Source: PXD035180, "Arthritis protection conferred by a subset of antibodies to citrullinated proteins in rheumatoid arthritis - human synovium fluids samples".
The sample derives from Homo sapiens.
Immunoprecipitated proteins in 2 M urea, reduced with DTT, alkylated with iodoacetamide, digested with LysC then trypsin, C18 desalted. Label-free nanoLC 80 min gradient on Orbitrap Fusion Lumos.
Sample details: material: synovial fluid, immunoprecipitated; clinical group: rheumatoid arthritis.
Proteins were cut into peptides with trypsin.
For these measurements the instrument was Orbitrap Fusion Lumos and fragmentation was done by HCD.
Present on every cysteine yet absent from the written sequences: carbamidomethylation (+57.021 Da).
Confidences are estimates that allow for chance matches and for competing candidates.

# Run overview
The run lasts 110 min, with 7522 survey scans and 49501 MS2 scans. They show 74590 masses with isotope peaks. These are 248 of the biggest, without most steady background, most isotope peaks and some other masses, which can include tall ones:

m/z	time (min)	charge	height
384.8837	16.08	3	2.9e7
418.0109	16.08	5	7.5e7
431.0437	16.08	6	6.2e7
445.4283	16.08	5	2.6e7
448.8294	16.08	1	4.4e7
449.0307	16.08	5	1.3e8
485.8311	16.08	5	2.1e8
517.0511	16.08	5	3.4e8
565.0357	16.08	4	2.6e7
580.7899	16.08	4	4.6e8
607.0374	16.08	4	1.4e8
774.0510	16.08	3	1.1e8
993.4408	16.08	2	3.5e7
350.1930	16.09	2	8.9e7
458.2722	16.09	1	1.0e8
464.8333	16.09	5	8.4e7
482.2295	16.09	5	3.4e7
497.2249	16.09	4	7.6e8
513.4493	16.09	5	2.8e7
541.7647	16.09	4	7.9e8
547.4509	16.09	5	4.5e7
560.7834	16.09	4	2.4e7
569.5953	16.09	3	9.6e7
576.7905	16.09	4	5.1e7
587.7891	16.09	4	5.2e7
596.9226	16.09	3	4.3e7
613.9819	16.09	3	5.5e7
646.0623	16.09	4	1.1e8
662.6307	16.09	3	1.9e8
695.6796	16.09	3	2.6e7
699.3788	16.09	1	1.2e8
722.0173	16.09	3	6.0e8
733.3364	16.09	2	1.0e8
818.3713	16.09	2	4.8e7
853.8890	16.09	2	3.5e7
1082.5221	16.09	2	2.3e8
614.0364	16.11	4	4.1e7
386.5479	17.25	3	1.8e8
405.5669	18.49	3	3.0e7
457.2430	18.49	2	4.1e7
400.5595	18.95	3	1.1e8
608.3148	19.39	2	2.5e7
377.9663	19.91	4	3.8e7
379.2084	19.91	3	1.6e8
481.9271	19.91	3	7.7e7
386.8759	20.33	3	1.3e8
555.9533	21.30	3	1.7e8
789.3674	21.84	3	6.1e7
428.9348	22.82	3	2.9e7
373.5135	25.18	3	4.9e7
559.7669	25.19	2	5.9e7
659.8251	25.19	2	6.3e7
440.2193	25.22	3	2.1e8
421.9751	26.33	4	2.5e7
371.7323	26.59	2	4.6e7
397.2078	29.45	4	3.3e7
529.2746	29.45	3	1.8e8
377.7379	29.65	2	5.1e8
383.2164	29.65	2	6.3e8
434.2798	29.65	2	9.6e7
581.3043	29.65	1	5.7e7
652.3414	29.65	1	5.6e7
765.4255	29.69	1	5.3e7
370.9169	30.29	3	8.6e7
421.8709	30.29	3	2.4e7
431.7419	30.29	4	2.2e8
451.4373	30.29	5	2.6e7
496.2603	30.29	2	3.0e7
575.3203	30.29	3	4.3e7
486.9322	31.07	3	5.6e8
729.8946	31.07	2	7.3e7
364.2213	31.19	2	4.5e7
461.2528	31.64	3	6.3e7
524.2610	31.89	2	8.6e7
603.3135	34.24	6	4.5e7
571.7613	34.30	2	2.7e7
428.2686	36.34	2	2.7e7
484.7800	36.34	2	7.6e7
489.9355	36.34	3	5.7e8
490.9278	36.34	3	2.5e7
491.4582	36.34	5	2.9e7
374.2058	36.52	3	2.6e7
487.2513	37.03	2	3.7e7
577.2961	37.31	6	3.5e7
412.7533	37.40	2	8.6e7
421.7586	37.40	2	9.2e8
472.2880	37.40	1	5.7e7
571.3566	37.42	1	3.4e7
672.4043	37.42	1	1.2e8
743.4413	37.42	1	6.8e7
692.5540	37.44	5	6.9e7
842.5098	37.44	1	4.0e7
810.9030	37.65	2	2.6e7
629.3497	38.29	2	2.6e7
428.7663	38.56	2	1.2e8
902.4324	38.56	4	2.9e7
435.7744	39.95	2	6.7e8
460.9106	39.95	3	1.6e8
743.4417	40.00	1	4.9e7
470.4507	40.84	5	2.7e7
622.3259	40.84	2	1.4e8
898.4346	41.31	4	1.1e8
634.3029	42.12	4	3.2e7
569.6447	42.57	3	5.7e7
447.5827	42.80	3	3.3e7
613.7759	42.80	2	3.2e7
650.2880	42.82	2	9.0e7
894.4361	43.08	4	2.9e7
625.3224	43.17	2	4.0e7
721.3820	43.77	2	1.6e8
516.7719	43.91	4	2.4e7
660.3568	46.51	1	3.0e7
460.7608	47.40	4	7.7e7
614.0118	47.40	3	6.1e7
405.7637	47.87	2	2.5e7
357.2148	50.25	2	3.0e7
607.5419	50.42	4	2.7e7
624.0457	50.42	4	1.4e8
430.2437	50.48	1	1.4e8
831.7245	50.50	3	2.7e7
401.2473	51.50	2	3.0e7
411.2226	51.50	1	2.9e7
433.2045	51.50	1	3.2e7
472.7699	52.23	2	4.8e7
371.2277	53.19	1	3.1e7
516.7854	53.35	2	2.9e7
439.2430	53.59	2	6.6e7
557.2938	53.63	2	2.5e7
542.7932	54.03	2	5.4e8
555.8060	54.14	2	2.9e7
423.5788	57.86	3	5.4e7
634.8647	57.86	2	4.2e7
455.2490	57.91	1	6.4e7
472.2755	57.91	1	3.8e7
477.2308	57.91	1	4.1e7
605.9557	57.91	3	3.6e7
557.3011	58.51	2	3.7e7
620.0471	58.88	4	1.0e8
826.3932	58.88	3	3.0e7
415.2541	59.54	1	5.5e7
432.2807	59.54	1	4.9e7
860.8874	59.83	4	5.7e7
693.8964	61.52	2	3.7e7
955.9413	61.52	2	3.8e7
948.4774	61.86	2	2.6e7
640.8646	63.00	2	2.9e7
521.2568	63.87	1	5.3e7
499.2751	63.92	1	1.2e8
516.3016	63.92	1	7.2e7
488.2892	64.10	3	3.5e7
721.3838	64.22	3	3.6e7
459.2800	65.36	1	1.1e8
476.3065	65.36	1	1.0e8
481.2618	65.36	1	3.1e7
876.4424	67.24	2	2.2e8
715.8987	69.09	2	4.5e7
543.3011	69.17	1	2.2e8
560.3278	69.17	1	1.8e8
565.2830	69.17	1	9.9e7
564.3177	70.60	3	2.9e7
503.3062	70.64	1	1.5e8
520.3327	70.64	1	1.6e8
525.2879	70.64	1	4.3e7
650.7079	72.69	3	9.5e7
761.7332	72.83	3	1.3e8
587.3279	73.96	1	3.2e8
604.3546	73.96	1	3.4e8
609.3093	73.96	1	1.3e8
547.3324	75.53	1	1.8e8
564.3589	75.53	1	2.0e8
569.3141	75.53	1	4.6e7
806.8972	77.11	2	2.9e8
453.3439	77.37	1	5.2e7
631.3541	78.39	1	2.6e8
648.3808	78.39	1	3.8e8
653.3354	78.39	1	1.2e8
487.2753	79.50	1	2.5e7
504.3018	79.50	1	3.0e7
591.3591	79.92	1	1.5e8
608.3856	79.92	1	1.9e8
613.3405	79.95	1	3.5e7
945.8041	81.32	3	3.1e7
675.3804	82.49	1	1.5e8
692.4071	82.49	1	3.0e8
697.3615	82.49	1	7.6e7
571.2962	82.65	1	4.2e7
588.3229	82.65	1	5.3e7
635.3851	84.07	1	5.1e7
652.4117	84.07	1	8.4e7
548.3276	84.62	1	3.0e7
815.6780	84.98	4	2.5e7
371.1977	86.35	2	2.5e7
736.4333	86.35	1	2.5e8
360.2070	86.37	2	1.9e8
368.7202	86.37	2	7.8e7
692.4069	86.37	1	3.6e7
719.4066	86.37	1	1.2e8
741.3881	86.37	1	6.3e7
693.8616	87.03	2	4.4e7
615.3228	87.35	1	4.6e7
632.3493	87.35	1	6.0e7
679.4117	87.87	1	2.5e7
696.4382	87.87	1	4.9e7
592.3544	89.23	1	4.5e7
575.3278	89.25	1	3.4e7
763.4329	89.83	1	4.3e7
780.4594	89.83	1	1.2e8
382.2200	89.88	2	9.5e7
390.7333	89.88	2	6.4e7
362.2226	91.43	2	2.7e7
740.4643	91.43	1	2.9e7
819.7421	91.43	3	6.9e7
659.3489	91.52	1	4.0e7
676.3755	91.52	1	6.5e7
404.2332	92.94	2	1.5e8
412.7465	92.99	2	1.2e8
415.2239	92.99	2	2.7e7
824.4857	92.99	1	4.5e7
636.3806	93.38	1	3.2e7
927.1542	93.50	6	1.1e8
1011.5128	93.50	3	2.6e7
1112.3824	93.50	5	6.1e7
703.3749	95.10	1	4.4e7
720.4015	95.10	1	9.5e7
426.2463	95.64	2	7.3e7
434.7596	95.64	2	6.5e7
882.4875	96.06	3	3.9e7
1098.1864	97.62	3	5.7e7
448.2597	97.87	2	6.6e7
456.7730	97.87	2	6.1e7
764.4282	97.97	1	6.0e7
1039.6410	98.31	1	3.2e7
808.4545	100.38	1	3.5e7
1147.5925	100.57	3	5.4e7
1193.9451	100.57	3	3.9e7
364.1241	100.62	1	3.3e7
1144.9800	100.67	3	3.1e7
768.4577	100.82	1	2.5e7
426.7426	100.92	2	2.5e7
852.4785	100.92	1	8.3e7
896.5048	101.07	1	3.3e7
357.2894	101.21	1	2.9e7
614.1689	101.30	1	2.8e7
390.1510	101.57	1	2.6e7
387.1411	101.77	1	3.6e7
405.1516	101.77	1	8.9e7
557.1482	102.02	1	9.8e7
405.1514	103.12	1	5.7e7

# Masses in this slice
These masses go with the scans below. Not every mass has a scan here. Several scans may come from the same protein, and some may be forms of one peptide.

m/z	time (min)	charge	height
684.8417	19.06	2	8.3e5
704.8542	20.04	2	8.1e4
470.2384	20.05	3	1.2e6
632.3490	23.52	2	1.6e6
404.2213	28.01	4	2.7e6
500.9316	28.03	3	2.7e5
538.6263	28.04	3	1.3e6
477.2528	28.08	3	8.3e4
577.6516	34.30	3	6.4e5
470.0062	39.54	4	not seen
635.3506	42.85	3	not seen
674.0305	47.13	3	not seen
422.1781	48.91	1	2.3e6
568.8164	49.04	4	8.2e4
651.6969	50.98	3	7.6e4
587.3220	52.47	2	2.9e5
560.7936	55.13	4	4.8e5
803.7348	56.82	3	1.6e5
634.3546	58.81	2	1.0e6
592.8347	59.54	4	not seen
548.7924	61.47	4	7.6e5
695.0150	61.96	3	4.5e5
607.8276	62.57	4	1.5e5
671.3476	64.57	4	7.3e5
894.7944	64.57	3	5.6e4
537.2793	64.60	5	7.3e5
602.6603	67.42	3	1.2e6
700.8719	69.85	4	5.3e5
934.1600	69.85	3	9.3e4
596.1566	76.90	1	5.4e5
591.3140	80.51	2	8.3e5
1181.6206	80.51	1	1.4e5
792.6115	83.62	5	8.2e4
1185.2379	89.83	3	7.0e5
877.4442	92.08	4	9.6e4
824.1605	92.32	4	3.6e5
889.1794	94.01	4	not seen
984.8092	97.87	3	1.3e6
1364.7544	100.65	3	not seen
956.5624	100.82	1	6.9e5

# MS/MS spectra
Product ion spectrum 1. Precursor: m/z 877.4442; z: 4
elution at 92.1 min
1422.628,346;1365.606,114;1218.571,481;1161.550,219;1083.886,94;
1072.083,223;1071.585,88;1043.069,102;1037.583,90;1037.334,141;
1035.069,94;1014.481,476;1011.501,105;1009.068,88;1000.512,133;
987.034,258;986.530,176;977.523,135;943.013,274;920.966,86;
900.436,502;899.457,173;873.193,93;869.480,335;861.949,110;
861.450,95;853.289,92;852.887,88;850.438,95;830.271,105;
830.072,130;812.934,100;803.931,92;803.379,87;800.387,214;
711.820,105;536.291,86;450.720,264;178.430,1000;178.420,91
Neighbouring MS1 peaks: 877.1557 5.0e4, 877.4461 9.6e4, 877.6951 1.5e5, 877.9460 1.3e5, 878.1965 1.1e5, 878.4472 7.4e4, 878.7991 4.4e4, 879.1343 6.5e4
Shortlist: {"IQKNVKENIQDNISLFSLGM(+15.99)GFDVDYDFLK": "highly likely, 90%"}
Assigned peaks:
ion	m/z
y6	800.387
y7	899.457
y8	1014.481
y9	1161.550
y10	1218.571
y11	1365.606
y12	1422.628
y12^2+	711.820
b14^2+	812.934
b15^2+	869.480
b16^2+	943.013
b17^2+	986.530
b18^2+	1043.069
b19^2+	1071.585
b14-H2O^2+	803.931
b17-H2O^2+	977.523
precursor-CH4SO^4+	861.450
precursor-NH3^4+	873.193
b17^2+ 13C	987.034
b19^2+ 13C	1072.083

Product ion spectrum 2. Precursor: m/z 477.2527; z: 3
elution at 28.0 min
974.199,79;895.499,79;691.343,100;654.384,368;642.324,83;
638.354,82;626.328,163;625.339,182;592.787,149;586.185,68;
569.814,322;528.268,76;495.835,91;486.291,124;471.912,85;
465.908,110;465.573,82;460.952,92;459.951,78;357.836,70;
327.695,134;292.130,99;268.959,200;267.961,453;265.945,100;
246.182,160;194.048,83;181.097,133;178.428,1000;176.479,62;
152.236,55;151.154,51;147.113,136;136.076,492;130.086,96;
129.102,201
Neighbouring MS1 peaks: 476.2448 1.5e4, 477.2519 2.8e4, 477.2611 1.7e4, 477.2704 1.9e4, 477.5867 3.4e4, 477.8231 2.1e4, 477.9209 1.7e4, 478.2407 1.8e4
Shortlist: {"YQDKGVLHNEVK": "almost certain, 99%"}
Assigned peaks:
ion	m/z
y1	147.113
y2	246.182
y5	626.328
y8	895.499
y10^2+	569.814
b2	292.130
b6	691.343
b9^2+	528.268
b10^2+	592.787
b11^2+	642.324
y1-H2O	129.102
y1-NH3	130.086
imm Y	136.076

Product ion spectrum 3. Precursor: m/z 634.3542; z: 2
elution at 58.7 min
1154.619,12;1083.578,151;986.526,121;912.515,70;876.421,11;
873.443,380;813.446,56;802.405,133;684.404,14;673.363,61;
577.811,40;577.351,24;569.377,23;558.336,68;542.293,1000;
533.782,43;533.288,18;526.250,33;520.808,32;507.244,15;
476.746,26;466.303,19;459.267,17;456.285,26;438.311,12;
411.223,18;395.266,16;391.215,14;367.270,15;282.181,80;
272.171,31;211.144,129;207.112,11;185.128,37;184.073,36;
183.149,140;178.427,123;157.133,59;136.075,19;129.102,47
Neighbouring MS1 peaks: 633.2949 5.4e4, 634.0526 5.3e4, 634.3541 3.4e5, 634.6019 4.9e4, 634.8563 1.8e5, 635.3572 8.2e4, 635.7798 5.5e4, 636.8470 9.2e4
Shortlist: {"LAPLAEDVRGNL": "almost certain, 99%"}
Assigned peaks:
ion	m/z
y4	459.267
y5	558.336
y6	673.363
y7	802.405
y8	873.443
y9	986.526
y10	1083.578
y10^2+	542.293
y11	1154.619
y11^2+	577.811
b2	185.128
b3	282.181
b4	395.266
b5	466.303
y10-H2O^2+	533.288
y10-NH3^2+	533.782
a2	157.133
a4	367.270
a5	438.311
internal PL-CO	183.149
internal PL	211.144
internal PLAE	411.223
internal PLAED	526.250

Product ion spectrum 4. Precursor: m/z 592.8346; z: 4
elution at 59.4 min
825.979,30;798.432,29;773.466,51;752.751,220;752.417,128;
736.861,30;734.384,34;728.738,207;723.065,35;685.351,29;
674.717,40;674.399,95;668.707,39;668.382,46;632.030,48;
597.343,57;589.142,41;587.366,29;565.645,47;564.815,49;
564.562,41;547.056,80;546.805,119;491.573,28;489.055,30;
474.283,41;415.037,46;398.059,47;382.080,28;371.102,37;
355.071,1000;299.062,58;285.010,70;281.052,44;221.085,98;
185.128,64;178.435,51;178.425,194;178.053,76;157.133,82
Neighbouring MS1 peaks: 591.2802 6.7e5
Shortlist: {"LAYQDKGVLHNEVKVSILWR": "highly likely, 90%"}
Assigned peaks:
ion	m/z
y3	474.283
y4	587.366
y5	674.399
y6	773.466
y18^3+	728.738
y18^4+	546.805
y19^3+	752.417
y19^4+	564.562
b2	185.128
b13^2+	734.384
b14^2+	798.432
b15^3+	565.645
a2	157.133
y18^4+ 13C	547.056
y19^4+ 13C	564.815
y19^3+ 13C	752.751

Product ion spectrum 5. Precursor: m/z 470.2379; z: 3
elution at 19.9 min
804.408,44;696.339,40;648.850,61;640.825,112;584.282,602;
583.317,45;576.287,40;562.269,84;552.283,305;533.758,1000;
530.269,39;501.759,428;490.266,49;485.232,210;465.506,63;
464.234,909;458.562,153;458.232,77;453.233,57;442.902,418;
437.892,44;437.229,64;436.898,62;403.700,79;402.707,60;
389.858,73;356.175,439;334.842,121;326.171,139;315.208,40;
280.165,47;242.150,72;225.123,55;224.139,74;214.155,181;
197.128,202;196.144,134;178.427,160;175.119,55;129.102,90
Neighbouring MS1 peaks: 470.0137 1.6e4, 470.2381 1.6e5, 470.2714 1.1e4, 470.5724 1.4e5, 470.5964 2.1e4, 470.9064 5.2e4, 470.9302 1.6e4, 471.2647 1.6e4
Shortlist: {"QLTPYAQRM(+15.99)ER": "almost certain, 99%"}
Assigned peaks:
ion	m/z
y1	175.119
y6^2+	403.700
y7^2+	485.232
y8^2+	533.758
y8^3+	356.175
y9^2+	584.282
y9^3+	389.858
y10^2+	640.825
b2	242.150
y7-CH4SO^2+	453.233
y8-CH4SO^2+	501.759
y9-CH4SO^2+	552.283
b2-H2O	224.139
b2-NH3	225.123
b3-NH3	326.171
a2	214.155
precursor-H2O^3+	464.234

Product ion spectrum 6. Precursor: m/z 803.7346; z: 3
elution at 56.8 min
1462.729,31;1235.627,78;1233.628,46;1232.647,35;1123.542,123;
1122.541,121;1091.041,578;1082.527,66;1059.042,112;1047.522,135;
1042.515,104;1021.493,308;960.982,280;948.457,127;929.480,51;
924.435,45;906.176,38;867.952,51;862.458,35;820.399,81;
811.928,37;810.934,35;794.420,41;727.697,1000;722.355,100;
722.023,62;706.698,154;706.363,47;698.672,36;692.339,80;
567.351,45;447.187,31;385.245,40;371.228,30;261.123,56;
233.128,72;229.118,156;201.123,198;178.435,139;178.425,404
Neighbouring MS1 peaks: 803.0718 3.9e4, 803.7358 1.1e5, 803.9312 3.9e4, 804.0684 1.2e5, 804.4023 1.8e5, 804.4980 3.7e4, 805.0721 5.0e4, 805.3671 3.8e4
Shortlist: {"VEPYGENFNKALVQQM(+15.99)EQLR": "highly likely, 90%"}
Assigned peaks:
ion	m/z
y5	692.339
y6	820.399
y7	948.457
y8	1047.522
y13^2+	810.934
y14^2+	867.952
y16^2+	960.982
y17^2+	1042.515
y18^2+	1091.041
y18^3+	727.697
b2	229.118
y18-CH4SO^2+	1059.042
y18-NH3^2+	1082.527
b16-NH3^2+	924.435
a2	201.123
internal EPYG	447.187

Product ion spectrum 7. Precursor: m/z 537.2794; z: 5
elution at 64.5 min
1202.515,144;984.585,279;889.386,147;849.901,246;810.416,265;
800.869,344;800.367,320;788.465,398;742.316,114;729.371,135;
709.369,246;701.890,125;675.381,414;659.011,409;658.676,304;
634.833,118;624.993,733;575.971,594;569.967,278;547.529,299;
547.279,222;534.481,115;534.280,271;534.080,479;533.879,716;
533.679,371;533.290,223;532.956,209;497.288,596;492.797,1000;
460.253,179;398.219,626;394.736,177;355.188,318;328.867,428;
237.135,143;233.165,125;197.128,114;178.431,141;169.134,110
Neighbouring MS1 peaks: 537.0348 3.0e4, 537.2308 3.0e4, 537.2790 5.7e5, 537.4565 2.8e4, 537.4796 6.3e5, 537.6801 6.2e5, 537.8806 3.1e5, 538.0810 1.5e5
Shortlist: {"FLHVPDTFEGHFDGVPVISKGQQK": "almost certain, 99%"}
Assigned peaks:
ion	m/z
y4	460.253
y6	675.381
y7	788.465
y7^2+	394.736
y9	984.585
y9^2+	492.797
y9^3+	328.867
y13^2+	701.890
y15^3+	532.956
y16^3+	575.971
y17^3+	624.993
y18^3+	658.676
y20^3+	729.371
b3	398.219
b4	497.288
b6	709.369
b6^2+	355.188
b7	810.416
b14^2+	800.367
b15^2+	849.901
a2	233.165
precursor-H2O^5+	533.679
precursor-NH3^5+	533.879
internal VP-CO	169.134
internal VP	197.128
internal HV	237.135
y15^3+ 13C	533.290
precursor-NH3^5+ 13C	534.080
precursor-NH3^5+ 13C2	534.280
precursor-NH3^5+ 13C3	534.481
y18^3+ 13C	659.011
b14^2+ 13C	800.869

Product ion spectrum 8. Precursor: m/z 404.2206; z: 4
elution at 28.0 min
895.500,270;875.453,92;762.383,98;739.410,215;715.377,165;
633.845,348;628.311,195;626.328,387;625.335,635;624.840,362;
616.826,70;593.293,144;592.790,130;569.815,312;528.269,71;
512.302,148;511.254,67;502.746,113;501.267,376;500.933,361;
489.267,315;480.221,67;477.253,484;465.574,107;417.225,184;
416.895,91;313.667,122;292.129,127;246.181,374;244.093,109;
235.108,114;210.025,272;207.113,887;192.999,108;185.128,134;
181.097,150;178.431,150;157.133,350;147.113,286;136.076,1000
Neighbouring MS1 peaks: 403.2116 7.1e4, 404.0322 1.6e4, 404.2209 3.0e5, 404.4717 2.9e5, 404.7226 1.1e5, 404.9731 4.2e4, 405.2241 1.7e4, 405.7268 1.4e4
Relative to scan 2, this peptide measures about 184.12 Da heavier. The peaks in common include scan 2's y1, y2, y5, y8 and y10^2+.
Shortlist: {"LAYQDKGVLHNEVK": "almost certain, 99%"}
Assigned peaks:
ion	m/z
y1	147.113
y2	246.181
y4	489.267
y5	626.328
y5^2+	313.667
y6	739.410
y8	895.500
y9^2+	512.302
y10^2+	569.815
y11^2+	633.845
y12^2+	715.377
y12^3+	477.253
y13^3+	500.933
b2	185.128
y11-H2O^2+	624.840
y11-NH3^2+	625.335
a2	157.133
internal AY-CO	207.113
internal AY	235.108
internal QD	244.093
internal YQ	292.129
internal HNEV	480.221
imm Y	136.076
y13^3+ 13C	501.267

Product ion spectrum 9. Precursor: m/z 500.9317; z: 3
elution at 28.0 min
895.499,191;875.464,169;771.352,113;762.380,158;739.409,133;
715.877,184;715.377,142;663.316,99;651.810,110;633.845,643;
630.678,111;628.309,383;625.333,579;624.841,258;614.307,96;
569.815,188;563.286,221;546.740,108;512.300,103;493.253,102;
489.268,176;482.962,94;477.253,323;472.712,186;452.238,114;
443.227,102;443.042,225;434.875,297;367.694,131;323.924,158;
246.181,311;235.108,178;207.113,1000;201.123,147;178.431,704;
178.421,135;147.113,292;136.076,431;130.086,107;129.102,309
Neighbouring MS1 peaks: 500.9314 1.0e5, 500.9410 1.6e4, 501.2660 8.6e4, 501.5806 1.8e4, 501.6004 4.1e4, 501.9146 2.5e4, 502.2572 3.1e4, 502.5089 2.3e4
Compared with scan 2, the neutral mass is about 71.04 Da heavier. The peaks in common include that scan's y1, y2, y8 and y10^2+. Moved by the same mass, divided by the ion's charge: that scan's b6 to 762.380 (b7 here), b10^2+ to 628.309 (b11^2+ here).
Shortlist: {"AYQDKGVLHNEVK": "almost certain, 99%"}
Assigned peaks:
ion	m/z
y1	147.113
y2	246.181
y4	489.268
y6	739.409
y8	895.499
y9^2+	512.300
y10^2+	569.815
y11^2+	633.845
y12^2+	715.377
y12^3+	477.253
b2	235.108
b6	663.316
b7	762.380
b8	875.464
b11^2+	628.309
y1-H2O	129.102
y1-NH3	130.086
y11-H2O^2+	624.841
y11-NH3^2+	625.333
a2	207.113
imm Y	136.076
y12^2+ 13C	715.877

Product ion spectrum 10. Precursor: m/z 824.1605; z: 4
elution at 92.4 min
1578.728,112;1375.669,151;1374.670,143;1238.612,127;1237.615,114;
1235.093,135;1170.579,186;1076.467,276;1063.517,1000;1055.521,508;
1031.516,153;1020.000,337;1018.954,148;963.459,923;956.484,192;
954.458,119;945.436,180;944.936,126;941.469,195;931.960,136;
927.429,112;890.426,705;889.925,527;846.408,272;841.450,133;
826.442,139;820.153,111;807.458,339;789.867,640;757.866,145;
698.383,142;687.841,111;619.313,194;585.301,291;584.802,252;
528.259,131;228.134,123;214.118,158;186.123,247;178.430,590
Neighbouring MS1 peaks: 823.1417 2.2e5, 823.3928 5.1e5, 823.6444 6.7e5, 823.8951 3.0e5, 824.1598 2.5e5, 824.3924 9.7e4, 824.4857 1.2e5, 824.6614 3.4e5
Shortlist: {"NVKENIQDNISLFSLGM(+15.99)GFDVDYDFLKR": "almost certain, 99%"}
Assigned peaks:
ion	m/z
y6	841.450
y7	956.484
y9	1170.579
y11	1374.670
y11^2+	687.841
y13	1578.728
y13^2+	789.867
y14^2+	846.408
y15^2+	889.925
y16^2+	963.459
y17^2+	1020.000
y18^2+	1063.517
b2	214.118
b5	585.301
b6	698.383
b7	826.442
b8	941.469
b9	1055.521
b9^2+	528.259
b10^2+	584.802
y13-CH4SO^2+	757.866
y16-H2O^2+	954.458
y18-CH4SO^2+	1031.516
b11-H2O	1237.615
b11-NH3	1238.612
b11-H2O^2+	619.313
a2	186.123
internal NI	228.134
y15^2+ 13C	890.426
y11 13C	1375.669

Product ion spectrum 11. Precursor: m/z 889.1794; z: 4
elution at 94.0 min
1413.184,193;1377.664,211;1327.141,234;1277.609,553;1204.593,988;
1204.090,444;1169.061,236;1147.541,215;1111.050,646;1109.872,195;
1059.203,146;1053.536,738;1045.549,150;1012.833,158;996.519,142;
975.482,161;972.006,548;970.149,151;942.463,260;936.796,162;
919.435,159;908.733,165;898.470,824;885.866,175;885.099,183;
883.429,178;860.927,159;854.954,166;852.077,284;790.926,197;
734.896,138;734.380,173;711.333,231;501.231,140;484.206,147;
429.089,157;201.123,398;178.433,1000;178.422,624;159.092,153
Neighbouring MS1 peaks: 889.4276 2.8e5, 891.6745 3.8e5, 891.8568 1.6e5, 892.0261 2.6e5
Shortlist: {"EVSADQVATVM(+15.99)WDYFSQLSNNAKEAVEHLQK": "highly likely, 85%"}
Assigned peaks:
ion	m/z
y13^2+	734.380
y14^2+	790.926
y15^2+	854.954
y16^2+	898.470
y17^2+	972.006
y18^2+	1053.536
y19^2+	1111.050
y20^2+	1204.090
y21^2+	1277.609
y21^3+	852.077
y22^2+	1327.141
y22^3+	885.099
y23^2+	1377.664
y24^2+	1413.184
y24^3+	942.463
y25^3+	975.482
b11	1147.541
b5-H2O	484.206
b7-H2O	711.333
a2	201.123
imm W	159.092
y20^2+ 13C	1204.593

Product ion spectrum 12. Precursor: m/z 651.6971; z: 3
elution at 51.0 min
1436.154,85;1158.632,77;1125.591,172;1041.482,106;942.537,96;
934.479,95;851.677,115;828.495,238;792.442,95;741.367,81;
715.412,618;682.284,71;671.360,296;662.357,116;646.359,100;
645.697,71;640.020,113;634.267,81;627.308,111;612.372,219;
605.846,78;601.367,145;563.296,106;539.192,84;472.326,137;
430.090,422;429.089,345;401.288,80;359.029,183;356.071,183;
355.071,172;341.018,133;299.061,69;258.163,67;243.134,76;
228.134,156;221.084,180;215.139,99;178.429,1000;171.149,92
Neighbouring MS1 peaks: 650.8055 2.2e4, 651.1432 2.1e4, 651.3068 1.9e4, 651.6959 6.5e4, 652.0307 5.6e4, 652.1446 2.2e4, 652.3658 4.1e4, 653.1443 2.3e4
Shortlist: {"IEKIQPSGGTNINEALLR": "highly likely, 90%"}
Assigned peaks:
ion	m/z
y3	401.288
y4	472.326
y5	601.367
y6	715.412
y7	828.495
y8	942.537
y13^2+	671.360
b2	243.134
b5	612.372
b11	1125.591
b11^2+	563.296
y13-H2O^2+	662.357
a2	215.139
precursor-H2O^3+	645.697

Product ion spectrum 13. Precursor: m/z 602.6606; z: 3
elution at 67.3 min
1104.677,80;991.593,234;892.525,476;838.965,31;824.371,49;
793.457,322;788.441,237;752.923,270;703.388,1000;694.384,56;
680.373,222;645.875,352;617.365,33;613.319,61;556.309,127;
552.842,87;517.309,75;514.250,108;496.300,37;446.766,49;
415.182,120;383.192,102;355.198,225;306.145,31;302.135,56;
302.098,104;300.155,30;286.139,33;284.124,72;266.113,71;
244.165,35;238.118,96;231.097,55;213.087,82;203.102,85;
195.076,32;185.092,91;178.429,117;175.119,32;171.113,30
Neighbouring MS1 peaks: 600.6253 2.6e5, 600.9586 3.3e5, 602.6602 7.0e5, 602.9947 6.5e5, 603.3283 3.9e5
Shortlist: {"ETAVDGELVVLYDVKR": "almost certain, 99%"}
Assigned peaks:
ion	m/z
y1	175.119
y4	517.309
y5	680.373
y6	793.457
y7	892.525
y7^2+	446.766
y8	991.593
y8^2+	496.300
y9	1104.677
y9^2+	552.842
y10^2+	617.365
y11^2+	645.875
y12^2+	703.388
y13^2+	752.923
y14^2+	788.441
y15^2+	838.965
b2	231.097
b3	302.135
y12-H2O^2+	694.384
b2-H2O	213.087
b3-H2O	284.124
b4-H2O	383.192
a2	203.102
internal AV	171.113
internal AVD	286.139
internal GEL	300.155
internal DGE	302.098
internal DGEL	415.182

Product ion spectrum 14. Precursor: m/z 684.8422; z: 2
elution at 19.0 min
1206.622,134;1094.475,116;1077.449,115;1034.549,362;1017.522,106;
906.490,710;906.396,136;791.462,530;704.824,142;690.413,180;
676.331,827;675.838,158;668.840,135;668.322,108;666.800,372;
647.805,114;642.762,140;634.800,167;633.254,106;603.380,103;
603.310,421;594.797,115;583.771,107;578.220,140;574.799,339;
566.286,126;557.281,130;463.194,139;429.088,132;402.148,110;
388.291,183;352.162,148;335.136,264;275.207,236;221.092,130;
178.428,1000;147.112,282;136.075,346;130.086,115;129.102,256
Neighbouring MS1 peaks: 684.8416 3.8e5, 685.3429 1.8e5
Shortlist: {"YGNQDTSSQLKK": "almost certain, 99%"}
Assigned peaks:
ion	m/z
y1	147.112
y2	275.207
y3	388.291
y5	603.380
y6	690.413
y7	791.462
y8	906.490
y9	1034.549
y10^2+	574.799
y11^2+	603.310
b2	221.092
b3	335.136
b4	463.194
b5	578.220
b10	1094.475
y1-H2O	129.102
y1-NH3	130.086
y9-NH3	1017.522
y10-NH3^2+	566.286
y11-NH3^2+	594.797
b10-NH3	1077.449
precursor-H2O^2+	675.838
precursor-NH3^2+	676.331
imm Y	136.075

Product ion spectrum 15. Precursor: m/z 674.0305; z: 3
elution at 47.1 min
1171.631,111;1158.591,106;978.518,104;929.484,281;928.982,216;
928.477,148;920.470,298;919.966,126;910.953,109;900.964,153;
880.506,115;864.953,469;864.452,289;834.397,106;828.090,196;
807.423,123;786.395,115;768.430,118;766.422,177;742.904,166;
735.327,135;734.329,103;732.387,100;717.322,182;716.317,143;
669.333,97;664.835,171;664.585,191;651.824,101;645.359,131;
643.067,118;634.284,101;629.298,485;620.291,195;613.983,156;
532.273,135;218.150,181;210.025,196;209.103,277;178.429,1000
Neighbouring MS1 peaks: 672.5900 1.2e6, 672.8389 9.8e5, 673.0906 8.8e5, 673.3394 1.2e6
Shortlist: {"TWRNDLISATKTQVADAK selected as M+2": "about even, 60%"}
Assigned peaks:
ion	m/z
y2	218.150
y7	732.387
b6	786.395
b10	1158.591
b16^2+	900.964

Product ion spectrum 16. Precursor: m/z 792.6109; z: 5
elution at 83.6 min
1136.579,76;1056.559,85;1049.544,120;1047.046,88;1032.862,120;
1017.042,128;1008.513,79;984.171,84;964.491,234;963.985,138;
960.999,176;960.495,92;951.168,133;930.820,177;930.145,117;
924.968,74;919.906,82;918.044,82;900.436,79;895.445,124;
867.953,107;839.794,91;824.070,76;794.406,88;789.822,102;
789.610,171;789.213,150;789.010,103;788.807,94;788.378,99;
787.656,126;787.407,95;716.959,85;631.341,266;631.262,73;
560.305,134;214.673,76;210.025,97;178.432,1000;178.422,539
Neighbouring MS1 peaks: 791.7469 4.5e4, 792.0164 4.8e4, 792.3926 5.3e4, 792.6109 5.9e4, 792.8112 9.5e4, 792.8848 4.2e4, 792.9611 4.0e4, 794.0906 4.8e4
Shortlist: {"EAVEHLQKSELTQQLNALFQDKLGEVNTYAGDLQK selected as M+1": "highly likely, 85%"}
Assigned peaks:
ion	m/z
y5	560.305
y6	631.341
y7	794.406
y8	895.445
y27^3+	1008.513
b15^2+	867.953
b16^2+	924.968
b17^2+	960.495
b18^2+	1017.042
y19-NH3^2+	1047.046
precursor-H2O^5+	788.807
precursor-NH3^5+	789.010
precursor-NH3^5+ 13C	789.213
b17^2+ 13C	960.999

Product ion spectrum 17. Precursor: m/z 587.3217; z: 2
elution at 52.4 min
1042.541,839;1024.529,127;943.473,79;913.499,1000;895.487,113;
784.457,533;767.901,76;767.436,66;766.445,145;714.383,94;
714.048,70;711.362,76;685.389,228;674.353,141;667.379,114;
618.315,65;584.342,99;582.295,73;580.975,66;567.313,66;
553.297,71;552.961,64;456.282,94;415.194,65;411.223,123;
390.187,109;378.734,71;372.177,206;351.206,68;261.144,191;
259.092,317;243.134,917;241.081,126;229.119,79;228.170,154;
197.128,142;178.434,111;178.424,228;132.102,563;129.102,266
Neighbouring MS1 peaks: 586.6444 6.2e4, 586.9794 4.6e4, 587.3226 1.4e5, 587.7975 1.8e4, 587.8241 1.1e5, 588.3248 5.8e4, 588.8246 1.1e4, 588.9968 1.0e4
Shortlist: {"VKIDQTVEEL": "almost certain, 99%"}
Assigned peaks:
ion	m/z
y1	132.102
y2	261.144
y3	390.187
b2	228.170
b4	456.282
b5	584.342
b6	685.389
b7	784.457
b8	913.499
b9	1042.541
y2-H2O	243.134
y3-H2O	372.177
b5-NH3	567.313
b6-H2O	667.379
b7-H2O	766.445
b7-NH3	767.436
b8-H2O	895.487
b9-H2O	1024.529
internal ID	229.119
internal EE-H2O	241.081
internal EE	259.092

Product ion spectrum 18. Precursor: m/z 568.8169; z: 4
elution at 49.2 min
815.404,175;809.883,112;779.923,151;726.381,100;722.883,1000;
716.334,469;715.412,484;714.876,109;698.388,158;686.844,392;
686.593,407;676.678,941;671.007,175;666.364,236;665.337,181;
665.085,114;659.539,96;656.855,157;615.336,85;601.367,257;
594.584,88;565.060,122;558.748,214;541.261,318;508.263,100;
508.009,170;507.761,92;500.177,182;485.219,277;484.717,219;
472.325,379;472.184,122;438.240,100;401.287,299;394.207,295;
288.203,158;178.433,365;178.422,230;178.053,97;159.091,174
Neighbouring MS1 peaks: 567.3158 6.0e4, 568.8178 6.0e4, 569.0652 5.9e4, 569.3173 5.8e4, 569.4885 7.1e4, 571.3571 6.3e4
Against scan 12, the neutral mass is about 319.17 Da heavier. The peaks in common include that scan's y3, y4, y5 and y6. Shifted by that mass, divided by the ion's charge: scan 12's b11^2+ to 722.883 (b13^2+ here).
Shortlist: {"RYIEKIQPSGGTNINEALLR": "highly likely, 90%"}
Assigned peaks:
ion	m/z
y2	288.203
y3	401.287
y4	472.325
y5	601.367
y6	715.412
b11^2+	615.336
b13^2+	722.883
y6-NH3	698.388
y14-H2O^2+	726.381
b12-H2O^2+	656.855

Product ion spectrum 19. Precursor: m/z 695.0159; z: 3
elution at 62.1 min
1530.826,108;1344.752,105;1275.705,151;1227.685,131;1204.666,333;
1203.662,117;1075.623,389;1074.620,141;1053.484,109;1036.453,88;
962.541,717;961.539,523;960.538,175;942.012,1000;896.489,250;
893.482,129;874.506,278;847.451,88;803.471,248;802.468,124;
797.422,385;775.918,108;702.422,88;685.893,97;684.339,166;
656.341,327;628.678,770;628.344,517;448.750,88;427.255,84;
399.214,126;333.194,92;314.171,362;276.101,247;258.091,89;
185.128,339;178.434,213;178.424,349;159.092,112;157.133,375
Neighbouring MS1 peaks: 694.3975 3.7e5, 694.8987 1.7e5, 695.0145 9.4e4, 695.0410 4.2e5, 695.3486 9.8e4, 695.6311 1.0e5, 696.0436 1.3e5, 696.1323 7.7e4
Shortlist: {"AITTR(+0.98)SGQTLSKVWYNCP": "less likely, 35%"}
Assigned peaks:
ion	m/z
y2	276.101
y8	1053.484
b2	185.128
b13	1344.752
b14	1530.826
b15^2+	847.451
y2-H2O	258.091
y8-NH3	1036.453
b12-H2O	1227.685
a2	157.133
imm W	159.092

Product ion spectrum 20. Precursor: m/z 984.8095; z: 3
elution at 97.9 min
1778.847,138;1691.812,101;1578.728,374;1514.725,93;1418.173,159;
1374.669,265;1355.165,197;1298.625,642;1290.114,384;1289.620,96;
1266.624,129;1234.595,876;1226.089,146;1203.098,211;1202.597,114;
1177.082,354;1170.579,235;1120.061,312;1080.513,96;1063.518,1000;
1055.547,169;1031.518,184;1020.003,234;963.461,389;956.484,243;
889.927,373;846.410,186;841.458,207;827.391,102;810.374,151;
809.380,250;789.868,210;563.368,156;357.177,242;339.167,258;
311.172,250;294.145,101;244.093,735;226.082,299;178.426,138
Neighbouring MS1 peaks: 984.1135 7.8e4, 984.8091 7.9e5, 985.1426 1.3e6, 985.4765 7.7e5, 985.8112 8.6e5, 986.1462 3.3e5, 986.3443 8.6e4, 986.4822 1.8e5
Compared with scan 10, the neutral mass is about 341.21 Da lighter. Shared peaks include scan 10's y7, y9, y13^2+, y14^2+, y15^2+, y16^2+, y17^2+ and y18^2+. Shifted by that mass: that scan's b5 to 244.093 (b2 here), b6 to 357.177 (b3 here).
Shortlist: {"ENIQDNISLFSLGM(+15.99)GFDVDYDFLKR": "almost certain, 99%"}
Assigned peaks:
ion	m/z
y4	563.368
y6	841.458
y7	956.484
y8	1055.547
y9	1170.579
y13^2+	789.868
y14	1691.812
y14^2+	846.410
y15	1778.847
y15^2+	889.927
y16^2+	963.461
y17^2+	1020.003
y18^2+	1063.518
y19^2+	1120.061
y20^2+	1177.082
y21^2+	1234.595
y22^2+	1298.625
y23^2+	1355.165
b2	244.093
b3	357.177
b7	827.391
y13-CH4SO	1514.725
y18-CH4SO^2+	1031.518
y21-CH4SO^2+	1202.597
y21-NH3^2+	1226.089
y22-CH4SO^2+	1266.624
y22-H2O^2+	1289.620
y22-NH3^2+	1290.114
b2-H2O	226.082
b3-H2O	339.167
b7-H2O	809.380
y21-CH4SO^2+ 13C	1203.098

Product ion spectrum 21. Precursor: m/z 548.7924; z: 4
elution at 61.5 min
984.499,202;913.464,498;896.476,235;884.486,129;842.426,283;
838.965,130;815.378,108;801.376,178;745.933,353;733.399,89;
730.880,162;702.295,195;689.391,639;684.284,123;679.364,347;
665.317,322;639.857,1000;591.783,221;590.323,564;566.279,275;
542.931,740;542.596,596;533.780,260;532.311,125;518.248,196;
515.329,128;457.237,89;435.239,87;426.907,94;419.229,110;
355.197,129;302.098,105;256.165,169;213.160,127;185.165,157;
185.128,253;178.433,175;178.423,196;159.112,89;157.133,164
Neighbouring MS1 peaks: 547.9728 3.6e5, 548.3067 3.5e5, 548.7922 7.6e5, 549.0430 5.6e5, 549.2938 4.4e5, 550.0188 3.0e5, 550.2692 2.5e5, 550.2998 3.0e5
Compared with scan 13, the neutral mass is about 386.18 Da heavier. Shifted by that mass, divided by the ion's charge: that scan's y7^2+ to 639.857 (y10^2+ here), y9^2+ to 745.933 (y12^2+ here), y11^2+ to 838.965 (y14^2+ here), y12^2+ to 896.476 (y15^2+ here).
Shortlist: {"ETAVDGELVVLYDVKREEK": "highly likely, 90%"}
Assigned peaks:
ion	m/z
y5	689.391
y8^2+	533.780
y9^2+	590.323
y10^2+	639.857
y10^3+	426.907
y12^2+	745.933
y14^2+	838.965
y15^2+	896.476
b7	702.295
b8	815.378
b7-H2O	684.284
internal DGE	302.098
Probably mixed in: LAAYLMLM(+15.99)R, 2+, precursor 549.30. Ions: b2 185.128, b3 256.165, b4 419.229, y3 435.239, b5 532.311, y4 566.279, y5 679.364, y6 842.426, y7 913.464, y8 984.499

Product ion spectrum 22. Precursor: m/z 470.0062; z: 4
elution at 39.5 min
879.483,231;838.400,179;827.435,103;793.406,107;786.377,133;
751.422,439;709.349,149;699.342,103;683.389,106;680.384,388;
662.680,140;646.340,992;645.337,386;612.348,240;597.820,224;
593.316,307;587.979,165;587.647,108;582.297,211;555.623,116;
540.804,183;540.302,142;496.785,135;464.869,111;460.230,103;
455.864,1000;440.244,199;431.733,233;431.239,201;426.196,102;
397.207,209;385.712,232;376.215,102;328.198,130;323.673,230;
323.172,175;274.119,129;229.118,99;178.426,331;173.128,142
Shortlist: {"VLRENADSLQASLRPHA": "almost certain, 99%"}
Assigned peaks:
ion	m/z
y6	680.384
y7	751.422
y7^2+	376.215
y8	879.483
y8^2+	440.244
y9^2+	496.785
y10^2+	540.302
y11^2+	597.820
y15^3+	555.623
y16^3+	593.316
b5	612.348
b6	683.389
y8-H2O^2+	431.239
y8-NH3^2+	431.733
y10^2+ 13C	540.804

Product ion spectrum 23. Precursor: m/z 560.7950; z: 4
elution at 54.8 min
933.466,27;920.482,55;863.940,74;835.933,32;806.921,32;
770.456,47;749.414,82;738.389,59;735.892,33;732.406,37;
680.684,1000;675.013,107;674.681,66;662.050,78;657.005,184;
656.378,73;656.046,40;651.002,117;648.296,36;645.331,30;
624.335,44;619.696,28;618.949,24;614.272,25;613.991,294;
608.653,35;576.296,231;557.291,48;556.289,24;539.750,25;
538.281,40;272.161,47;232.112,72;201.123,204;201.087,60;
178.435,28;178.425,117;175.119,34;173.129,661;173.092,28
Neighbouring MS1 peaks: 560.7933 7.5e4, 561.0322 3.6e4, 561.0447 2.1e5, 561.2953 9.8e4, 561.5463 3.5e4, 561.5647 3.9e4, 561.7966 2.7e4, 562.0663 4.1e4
Shortlist: {"SLAELGGHLDQQVEEFRRR": "almost certain, 99%"}
Assigned peaks:
ion	m/z
y1	175.119
y9^2+	624.335
y11^2+	738.389
y12^2+	806.921
y12^3+	538.281
y13^3+	557.291
y14^2+	863.940
y14^3+	576.296
y15^2+	920.482
y15^3+	613.991
y16^3+	657.005
y17^3+	680.684
b2	201.123
b3	272.161
a2	173.129
precursor-H2O^4+	556.289
internal AE-CO	173.092
internal AE	201.087

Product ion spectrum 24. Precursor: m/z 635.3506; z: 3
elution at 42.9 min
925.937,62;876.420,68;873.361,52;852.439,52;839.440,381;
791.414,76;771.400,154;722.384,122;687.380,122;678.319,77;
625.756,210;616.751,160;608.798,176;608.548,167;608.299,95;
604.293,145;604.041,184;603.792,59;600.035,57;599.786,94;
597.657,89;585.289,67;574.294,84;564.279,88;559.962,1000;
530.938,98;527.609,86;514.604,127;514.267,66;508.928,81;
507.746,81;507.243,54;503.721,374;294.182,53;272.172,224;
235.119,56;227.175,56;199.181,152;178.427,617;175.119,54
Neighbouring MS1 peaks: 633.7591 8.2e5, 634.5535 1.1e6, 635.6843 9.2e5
Shortlist: {"LLPHANEVSQKIGDNLR": "highly likely, 90%"}
Assigned peaks:
ion	m/z
y1	175.119
y5	574.294
y6	687.380
y13^2+	722.384
y14^3+	527.609
y15^2+	839.440
y15^3+	559.962
y16^3+	597.657
b2	227.175
a2	199.181

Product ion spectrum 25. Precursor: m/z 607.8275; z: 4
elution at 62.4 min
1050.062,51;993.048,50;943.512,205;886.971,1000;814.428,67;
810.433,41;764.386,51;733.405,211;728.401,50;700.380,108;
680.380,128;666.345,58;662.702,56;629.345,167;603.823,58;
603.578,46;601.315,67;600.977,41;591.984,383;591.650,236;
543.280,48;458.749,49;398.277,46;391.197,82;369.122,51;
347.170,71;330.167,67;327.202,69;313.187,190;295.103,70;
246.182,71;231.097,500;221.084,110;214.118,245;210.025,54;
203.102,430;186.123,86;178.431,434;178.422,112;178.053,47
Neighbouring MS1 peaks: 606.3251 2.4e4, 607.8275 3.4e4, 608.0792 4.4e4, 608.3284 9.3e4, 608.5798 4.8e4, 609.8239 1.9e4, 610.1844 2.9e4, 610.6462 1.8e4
Shortlist: {"TEVNVLPGAKVQFELHYQEVK": "highly likely, 90%"}
Assigned peaks:
ion	m/z
y2	246.182
y5	666.345
y7^2+	458.749
y15^2+	886.971
y15^3+	591.650
y16^2+	943.512
y16^3+	629.345
y17^2+	993.048
y18^2+	1050.062
y18^3+	700.380
y19^3+	733.405
b2	231.097
b3	330.167
b5	543.280
b8	810.433
a2	203.102
precursor-NH3^4+	603.578
internal VN-CO	186.123
internal VN	214.118
internal VNV	313.187
internal NVL	327.202
y15^3+ 13C	591.984
precursor-NH3^4+ 13C	603.823

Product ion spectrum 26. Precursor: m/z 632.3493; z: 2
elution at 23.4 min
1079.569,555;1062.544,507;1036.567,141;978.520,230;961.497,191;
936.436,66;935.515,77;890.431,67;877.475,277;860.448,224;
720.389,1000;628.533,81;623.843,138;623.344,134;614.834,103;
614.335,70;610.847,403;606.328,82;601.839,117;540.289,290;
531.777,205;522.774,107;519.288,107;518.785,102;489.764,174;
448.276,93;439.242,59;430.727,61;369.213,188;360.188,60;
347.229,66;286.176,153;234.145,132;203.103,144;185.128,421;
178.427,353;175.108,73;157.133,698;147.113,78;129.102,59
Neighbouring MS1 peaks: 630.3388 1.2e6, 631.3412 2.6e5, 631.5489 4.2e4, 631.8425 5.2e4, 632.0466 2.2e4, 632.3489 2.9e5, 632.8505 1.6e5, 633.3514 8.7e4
Shortlist: {"AITTR(+0.98)SGQTLSK": "highly likely, 90%"}
Assigned peaks:
ion	m/z
y1	147.113
y2	234.145
y3	347.229
y4	448.276
y7	720.389
y8	877.475
y8^2+	439.242
y9	978.520
y9^2+	489.764
y10	1079.569
y10^2+	540.289
b2	185.128
b3	286.176
y1-H2O	129.102
y8-NH3	860.448
y8-NH3^2+	430.727
y9-NH3	961.497
y10-NH3	1062.544
y10-NH3^2+	531.777
b4-H2O	369.213
a2	157.133
precursor-H2O^2+	623.344
internal TT-CO	175.108
internal TT	203.103
internal TTR(+0.98)	360.188
precursor-H2O^2+ 13C	623.843

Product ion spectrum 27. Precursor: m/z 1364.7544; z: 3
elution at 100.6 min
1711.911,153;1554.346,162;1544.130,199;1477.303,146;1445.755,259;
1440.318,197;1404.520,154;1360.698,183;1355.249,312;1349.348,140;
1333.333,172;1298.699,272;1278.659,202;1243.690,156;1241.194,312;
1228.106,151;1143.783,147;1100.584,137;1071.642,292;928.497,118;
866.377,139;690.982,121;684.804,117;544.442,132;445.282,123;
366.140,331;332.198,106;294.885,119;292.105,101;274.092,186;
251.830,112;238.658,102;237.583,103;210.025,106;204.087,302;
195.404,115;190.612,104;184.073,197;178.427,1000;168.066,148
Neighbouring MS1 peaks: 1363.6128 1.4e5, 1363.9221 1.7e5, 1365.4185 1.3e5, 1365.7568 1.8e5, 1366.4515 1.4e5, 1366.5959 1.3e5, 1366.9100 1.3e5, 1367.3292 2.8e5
Shortlist: {"AIFILNEANNLGLLDPNSVSLIILVSDGDPTVGELKLSK": "highly likely, 90%"}
Assigned peaks:
ion	m/z
y10	1071.642
y12	1243.690
y14	1445.755
y24^2+	1241.194
y25^2+	1298.699
y26^2+	1355.249
y28^2+	1440.318
b3	332.198
b4	445.282
b10	1100.584

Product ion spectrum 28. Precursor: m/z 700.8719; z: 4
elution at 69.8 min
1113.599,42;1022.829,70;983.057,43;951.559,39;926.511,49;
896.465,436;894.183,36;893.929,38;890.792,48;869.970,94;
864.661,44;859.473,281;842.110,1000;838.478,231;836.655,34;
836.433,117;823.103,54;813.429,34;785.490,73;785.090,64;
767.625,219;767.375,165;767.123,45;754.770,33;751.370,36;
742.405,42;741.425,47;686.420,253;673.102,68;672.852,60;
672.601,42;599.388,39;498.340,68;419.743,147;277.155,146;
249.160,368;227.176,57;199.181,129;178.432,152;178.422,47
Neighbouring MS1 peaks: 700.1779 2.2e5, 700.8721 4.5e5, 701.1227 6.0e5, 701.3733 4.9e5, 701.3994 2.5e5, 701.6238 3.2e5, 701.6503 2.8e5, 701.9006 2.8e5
Shortlist: {"IYGNQDTSSQLKKFYNQVSTPLLR": "highly likely, 90%"}
Assigned peaks:
ion	m/z
y4	498.340
y5	599.388
y6	686.420
y7	785.490
y19^3+	742.405
y20^3+	785.090
y21^3+	823.103
y22^3+	842.110
y23^3+	896.465
y23^4+	672.601
b2	277.155
a2	249.160
internal LL-CO	199.181
internal LL	227.176
y23^4+ 13C	672.852
y23^4+ 13C2	673.102

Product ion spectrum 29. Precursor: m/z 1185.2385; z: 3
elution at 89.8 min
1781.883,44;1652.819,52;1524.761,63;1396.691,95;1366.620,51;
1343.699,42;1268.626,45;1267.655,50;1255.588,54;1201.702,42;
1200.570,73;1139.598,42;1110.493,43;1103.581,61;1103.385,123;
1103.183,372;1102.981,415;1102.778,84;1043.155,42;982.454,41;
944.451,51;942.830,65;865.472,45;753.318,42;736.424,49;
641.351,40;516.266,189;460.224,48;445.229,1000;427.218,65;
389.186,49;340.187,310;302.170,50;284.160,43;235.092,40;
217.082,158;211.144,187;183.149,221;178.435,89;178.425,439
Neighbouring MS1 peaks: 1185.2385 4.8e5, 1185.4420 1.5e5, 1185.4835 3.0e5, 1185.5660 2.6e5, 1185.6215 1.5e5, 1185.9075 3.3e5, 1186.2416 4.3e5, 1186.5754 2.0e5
Shortlist: {"TLSLPELEQQQEQQQEQQQEQVQM(+15.99)LAPLES": "highly likely, 90%"}
Assigned peaks:
ion	m/z
y2	235.092
y4	445.229
y5	516.266
b3	302.170
b6	641.351
b10	1139.598
b11	1267.655
b12	1396.691
b13	1524.761
b14	1652.819
y2-H2O	217.082
y4-H2O	427.218
b3-H2O	284.160
b7-H2O	736.424
b8-H2O	865.472
internal LPE	340.187
internal QM(+15.99)L	389.186
internal QM(+15.99)LA	460.224

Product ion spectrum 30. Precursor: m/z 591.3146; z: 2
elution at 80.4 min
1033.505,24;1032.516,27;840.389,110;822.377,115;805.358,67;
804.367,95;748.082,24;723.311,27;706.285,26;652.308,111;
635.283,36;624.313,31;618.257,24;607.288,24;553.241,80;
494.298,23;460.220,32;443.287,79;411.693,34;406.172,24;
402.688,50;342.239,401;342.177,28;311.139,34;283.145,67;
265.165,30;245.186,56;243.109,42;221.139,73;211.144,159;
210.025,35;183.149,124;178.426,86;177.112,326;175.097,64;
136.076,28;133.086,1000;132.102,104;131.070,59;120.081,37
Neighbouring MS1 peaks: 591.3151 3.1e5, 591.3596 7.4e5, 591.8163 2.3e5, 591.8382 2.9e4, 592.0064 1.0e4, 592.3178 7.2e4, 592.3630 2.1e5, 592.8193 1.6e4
Shortlist: {"FYNQVSTPLL": "almost certain, 99%"}
Assigned peaks:
ion	m/z
y1	132.102
y2	245.186
y3	342.239
y4	443.287
b2	311.139
b4	553.241
b5	652.308
b7	840.389
b5-NH3	635.283
b7-H2O	822.377
b9-H2O	1032.516
b9-NH3	1033.505
a2	283.145
a5	624.313
internal NQV	342.177
internal YNQ	406.172
imm F	120.081
imm Y	136.076

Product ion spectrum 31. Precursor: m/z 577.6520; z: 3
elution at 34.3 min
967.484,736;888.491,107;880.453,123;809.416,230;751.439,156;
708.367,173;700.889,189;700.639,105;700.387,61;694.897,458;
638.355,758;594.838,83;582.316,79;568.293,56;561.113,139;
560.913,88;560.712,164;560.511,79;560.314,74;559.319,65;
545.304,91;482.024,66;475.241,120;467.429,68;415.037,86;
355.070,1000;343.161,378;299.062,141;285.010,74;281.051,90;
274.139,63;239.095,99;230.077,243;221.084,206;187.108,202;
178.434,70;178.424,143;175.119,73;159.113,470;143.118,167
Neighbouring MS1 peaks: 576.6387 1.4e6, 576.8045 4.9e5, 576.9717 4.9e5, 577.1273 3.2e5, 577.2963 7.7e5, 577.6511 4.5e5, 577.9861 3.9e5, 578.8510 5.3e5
Shortlist: {"NDLISATKTQVADAKR": "almost certain, 99%"}
Assigned peaks:
ion	m/z
y1	175.119
y5	560.314
y8	888.491
y10^2+	559.319
y11^2+	594.838
y12^2+	638.355
y13^2+	694.897
y14^2+	751.439
b2	230.077
b3	343.161

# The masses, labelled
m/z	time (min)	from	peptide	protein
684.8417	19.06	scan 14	YGNQDTSSQLKK	ITIH2
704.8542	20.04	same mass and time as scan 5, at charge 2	QLTPYAQRM(+15.99)ER	APOA4
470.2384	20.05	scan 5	QLTPYAQRM(+15.99)ER	APOA4
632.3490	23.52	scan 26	AITTR(+0.98)SGQTLSK	PRG4
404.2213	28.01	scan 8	LAYQDKGVLHNEVK	PRG4
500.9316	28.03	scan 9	AYQDKGVLHNEVK	PRG4
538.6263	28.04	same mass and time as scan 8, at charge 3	LAYQDKGVLHNEVK	PRG4
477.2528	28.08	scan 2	YQDKGVLHNEVK	PRG4
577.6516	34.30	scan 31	NDLISATKTQVADAKR	ITIH2
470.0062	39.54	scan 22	VLRENADSLQASLRPHA	APOA4
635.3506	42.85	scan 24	LLPHANEVSQKIGDNLR	APOA4
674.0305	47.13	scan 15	TWRNDLISATKTQVADAK selected as M+2 (uncertain)	ITIH2, if the peptide is right
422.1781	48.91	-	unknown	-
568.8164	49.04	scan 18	RYIEKIQPSGGTNINEALLR	ITIH2
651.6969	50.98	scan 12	IEKIQPSGGTNINEALLR	ITIH2
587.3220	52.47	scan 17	VKIDQTVEEL	APOA4
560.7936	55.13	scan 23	SLAELGGHLDQQVEEFRRR	APOA4
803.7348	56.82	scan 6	VEPYGENFNKALVQQM(+15.99)EQLR	APOA4
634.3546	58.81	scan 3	LAPLAEDVRGNL	APOA4
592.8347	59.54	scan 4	LAYQDKGVLHNEVKVSILWR	PRG4
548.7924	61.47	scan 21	ETAVDGELVVLYDVKREEK	ITIH2
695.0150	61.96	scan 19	AITTR(+0.98)SGQTLSKVWYNCP (only a guess)	PRG4, if the peptide is right
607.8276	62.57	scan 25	TEVNVLPGAKVQFELHYQEVK	ITIH2
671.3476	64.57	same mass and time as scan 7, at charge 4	FLHVPDTFEGHFDGVPVISKGQQK	ITIH2
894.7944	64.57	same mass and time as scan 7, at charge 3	FLHVPDTFEGHFDGVPVISKGQQK	ITIH2
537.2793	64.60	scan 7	FLHVPDTFEGHFDGVPVISKGQQK	ITIH2
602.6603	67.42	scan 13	ETAVDGELVVLYDVKR	ITIH2
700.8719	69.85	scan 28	IYGNQDTSSQLKKFYNQVSTPLLR	ITIH2
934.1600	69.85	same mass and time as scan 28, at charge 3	IYGNQDTSSQLKKFYNQVSTPLLR	ITIH2
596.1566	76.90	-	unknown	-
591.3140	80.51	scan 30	FYNQVSTPLL	ITIH2
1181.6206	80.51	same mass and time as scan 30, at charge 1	FYNQVSTPLL	ITIH2
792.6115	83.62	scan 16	EAVEHLQKSELTQQLNALFQDKLGEVNTYAGDLQK selected as M+1	APOA4
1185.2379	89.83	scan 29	TLSLPELEQQQEQQQEQQQEQVQM(+15.99)LAPLES	APOA4
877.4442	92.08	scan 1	IQKNVKENIQDNISLFSLGM(+15.99)GFDVDYDFLK	ITIH2
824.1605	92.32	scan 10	NVKENIQDNISLFSLGM(+15.99)GFDVDYDFLKR	ITIH2
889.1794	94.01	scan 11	EVSADQVATVM(+15.99)WDYFSQLSNNAKEAVEHLQK	APOA4
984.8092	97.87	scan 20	ENIQDNISLFSLGM(+15.99)GFDVDYDFLKR	ITIH2
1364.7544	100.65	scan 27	AIFILNEANNLGLLDPNSVSLIILVSDGDPTVGELKLSK	ITIH2
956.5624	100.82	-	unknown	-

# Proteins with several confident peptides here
- Scans 1, 7, 10, 12, 13, 14, 18, 20, 21, 25, 27, 28, 30 and 31: 14 peptides of Inter-alpha-trypsin inhibitor heavy chain H2 (ITIH2, P19823). These scans cover residues 167-187, 223-246, 266-284, 360-464 and 476-499 of its 946 residues. Scan 15 may belong here too.
- Scans 2, 4, 8, 9 and 26: 5 peptides of Proteoglycan 4 (PRG4, Q92954). These scans cover residues 1325-1344 and 1387-1398 of its 1404 residues. Scan 19 may belong here too.
- Scans 3, 5, 6, 11, 16, 17, 22, 23, 24 and 29: 10 peptides of Apolipoprotein A-IV (APOA4, P06727). These scans cover residues 21-78, 113-129, 156-183, 210-219, 267-278, 288-326 and 367-396 of its 396 residues.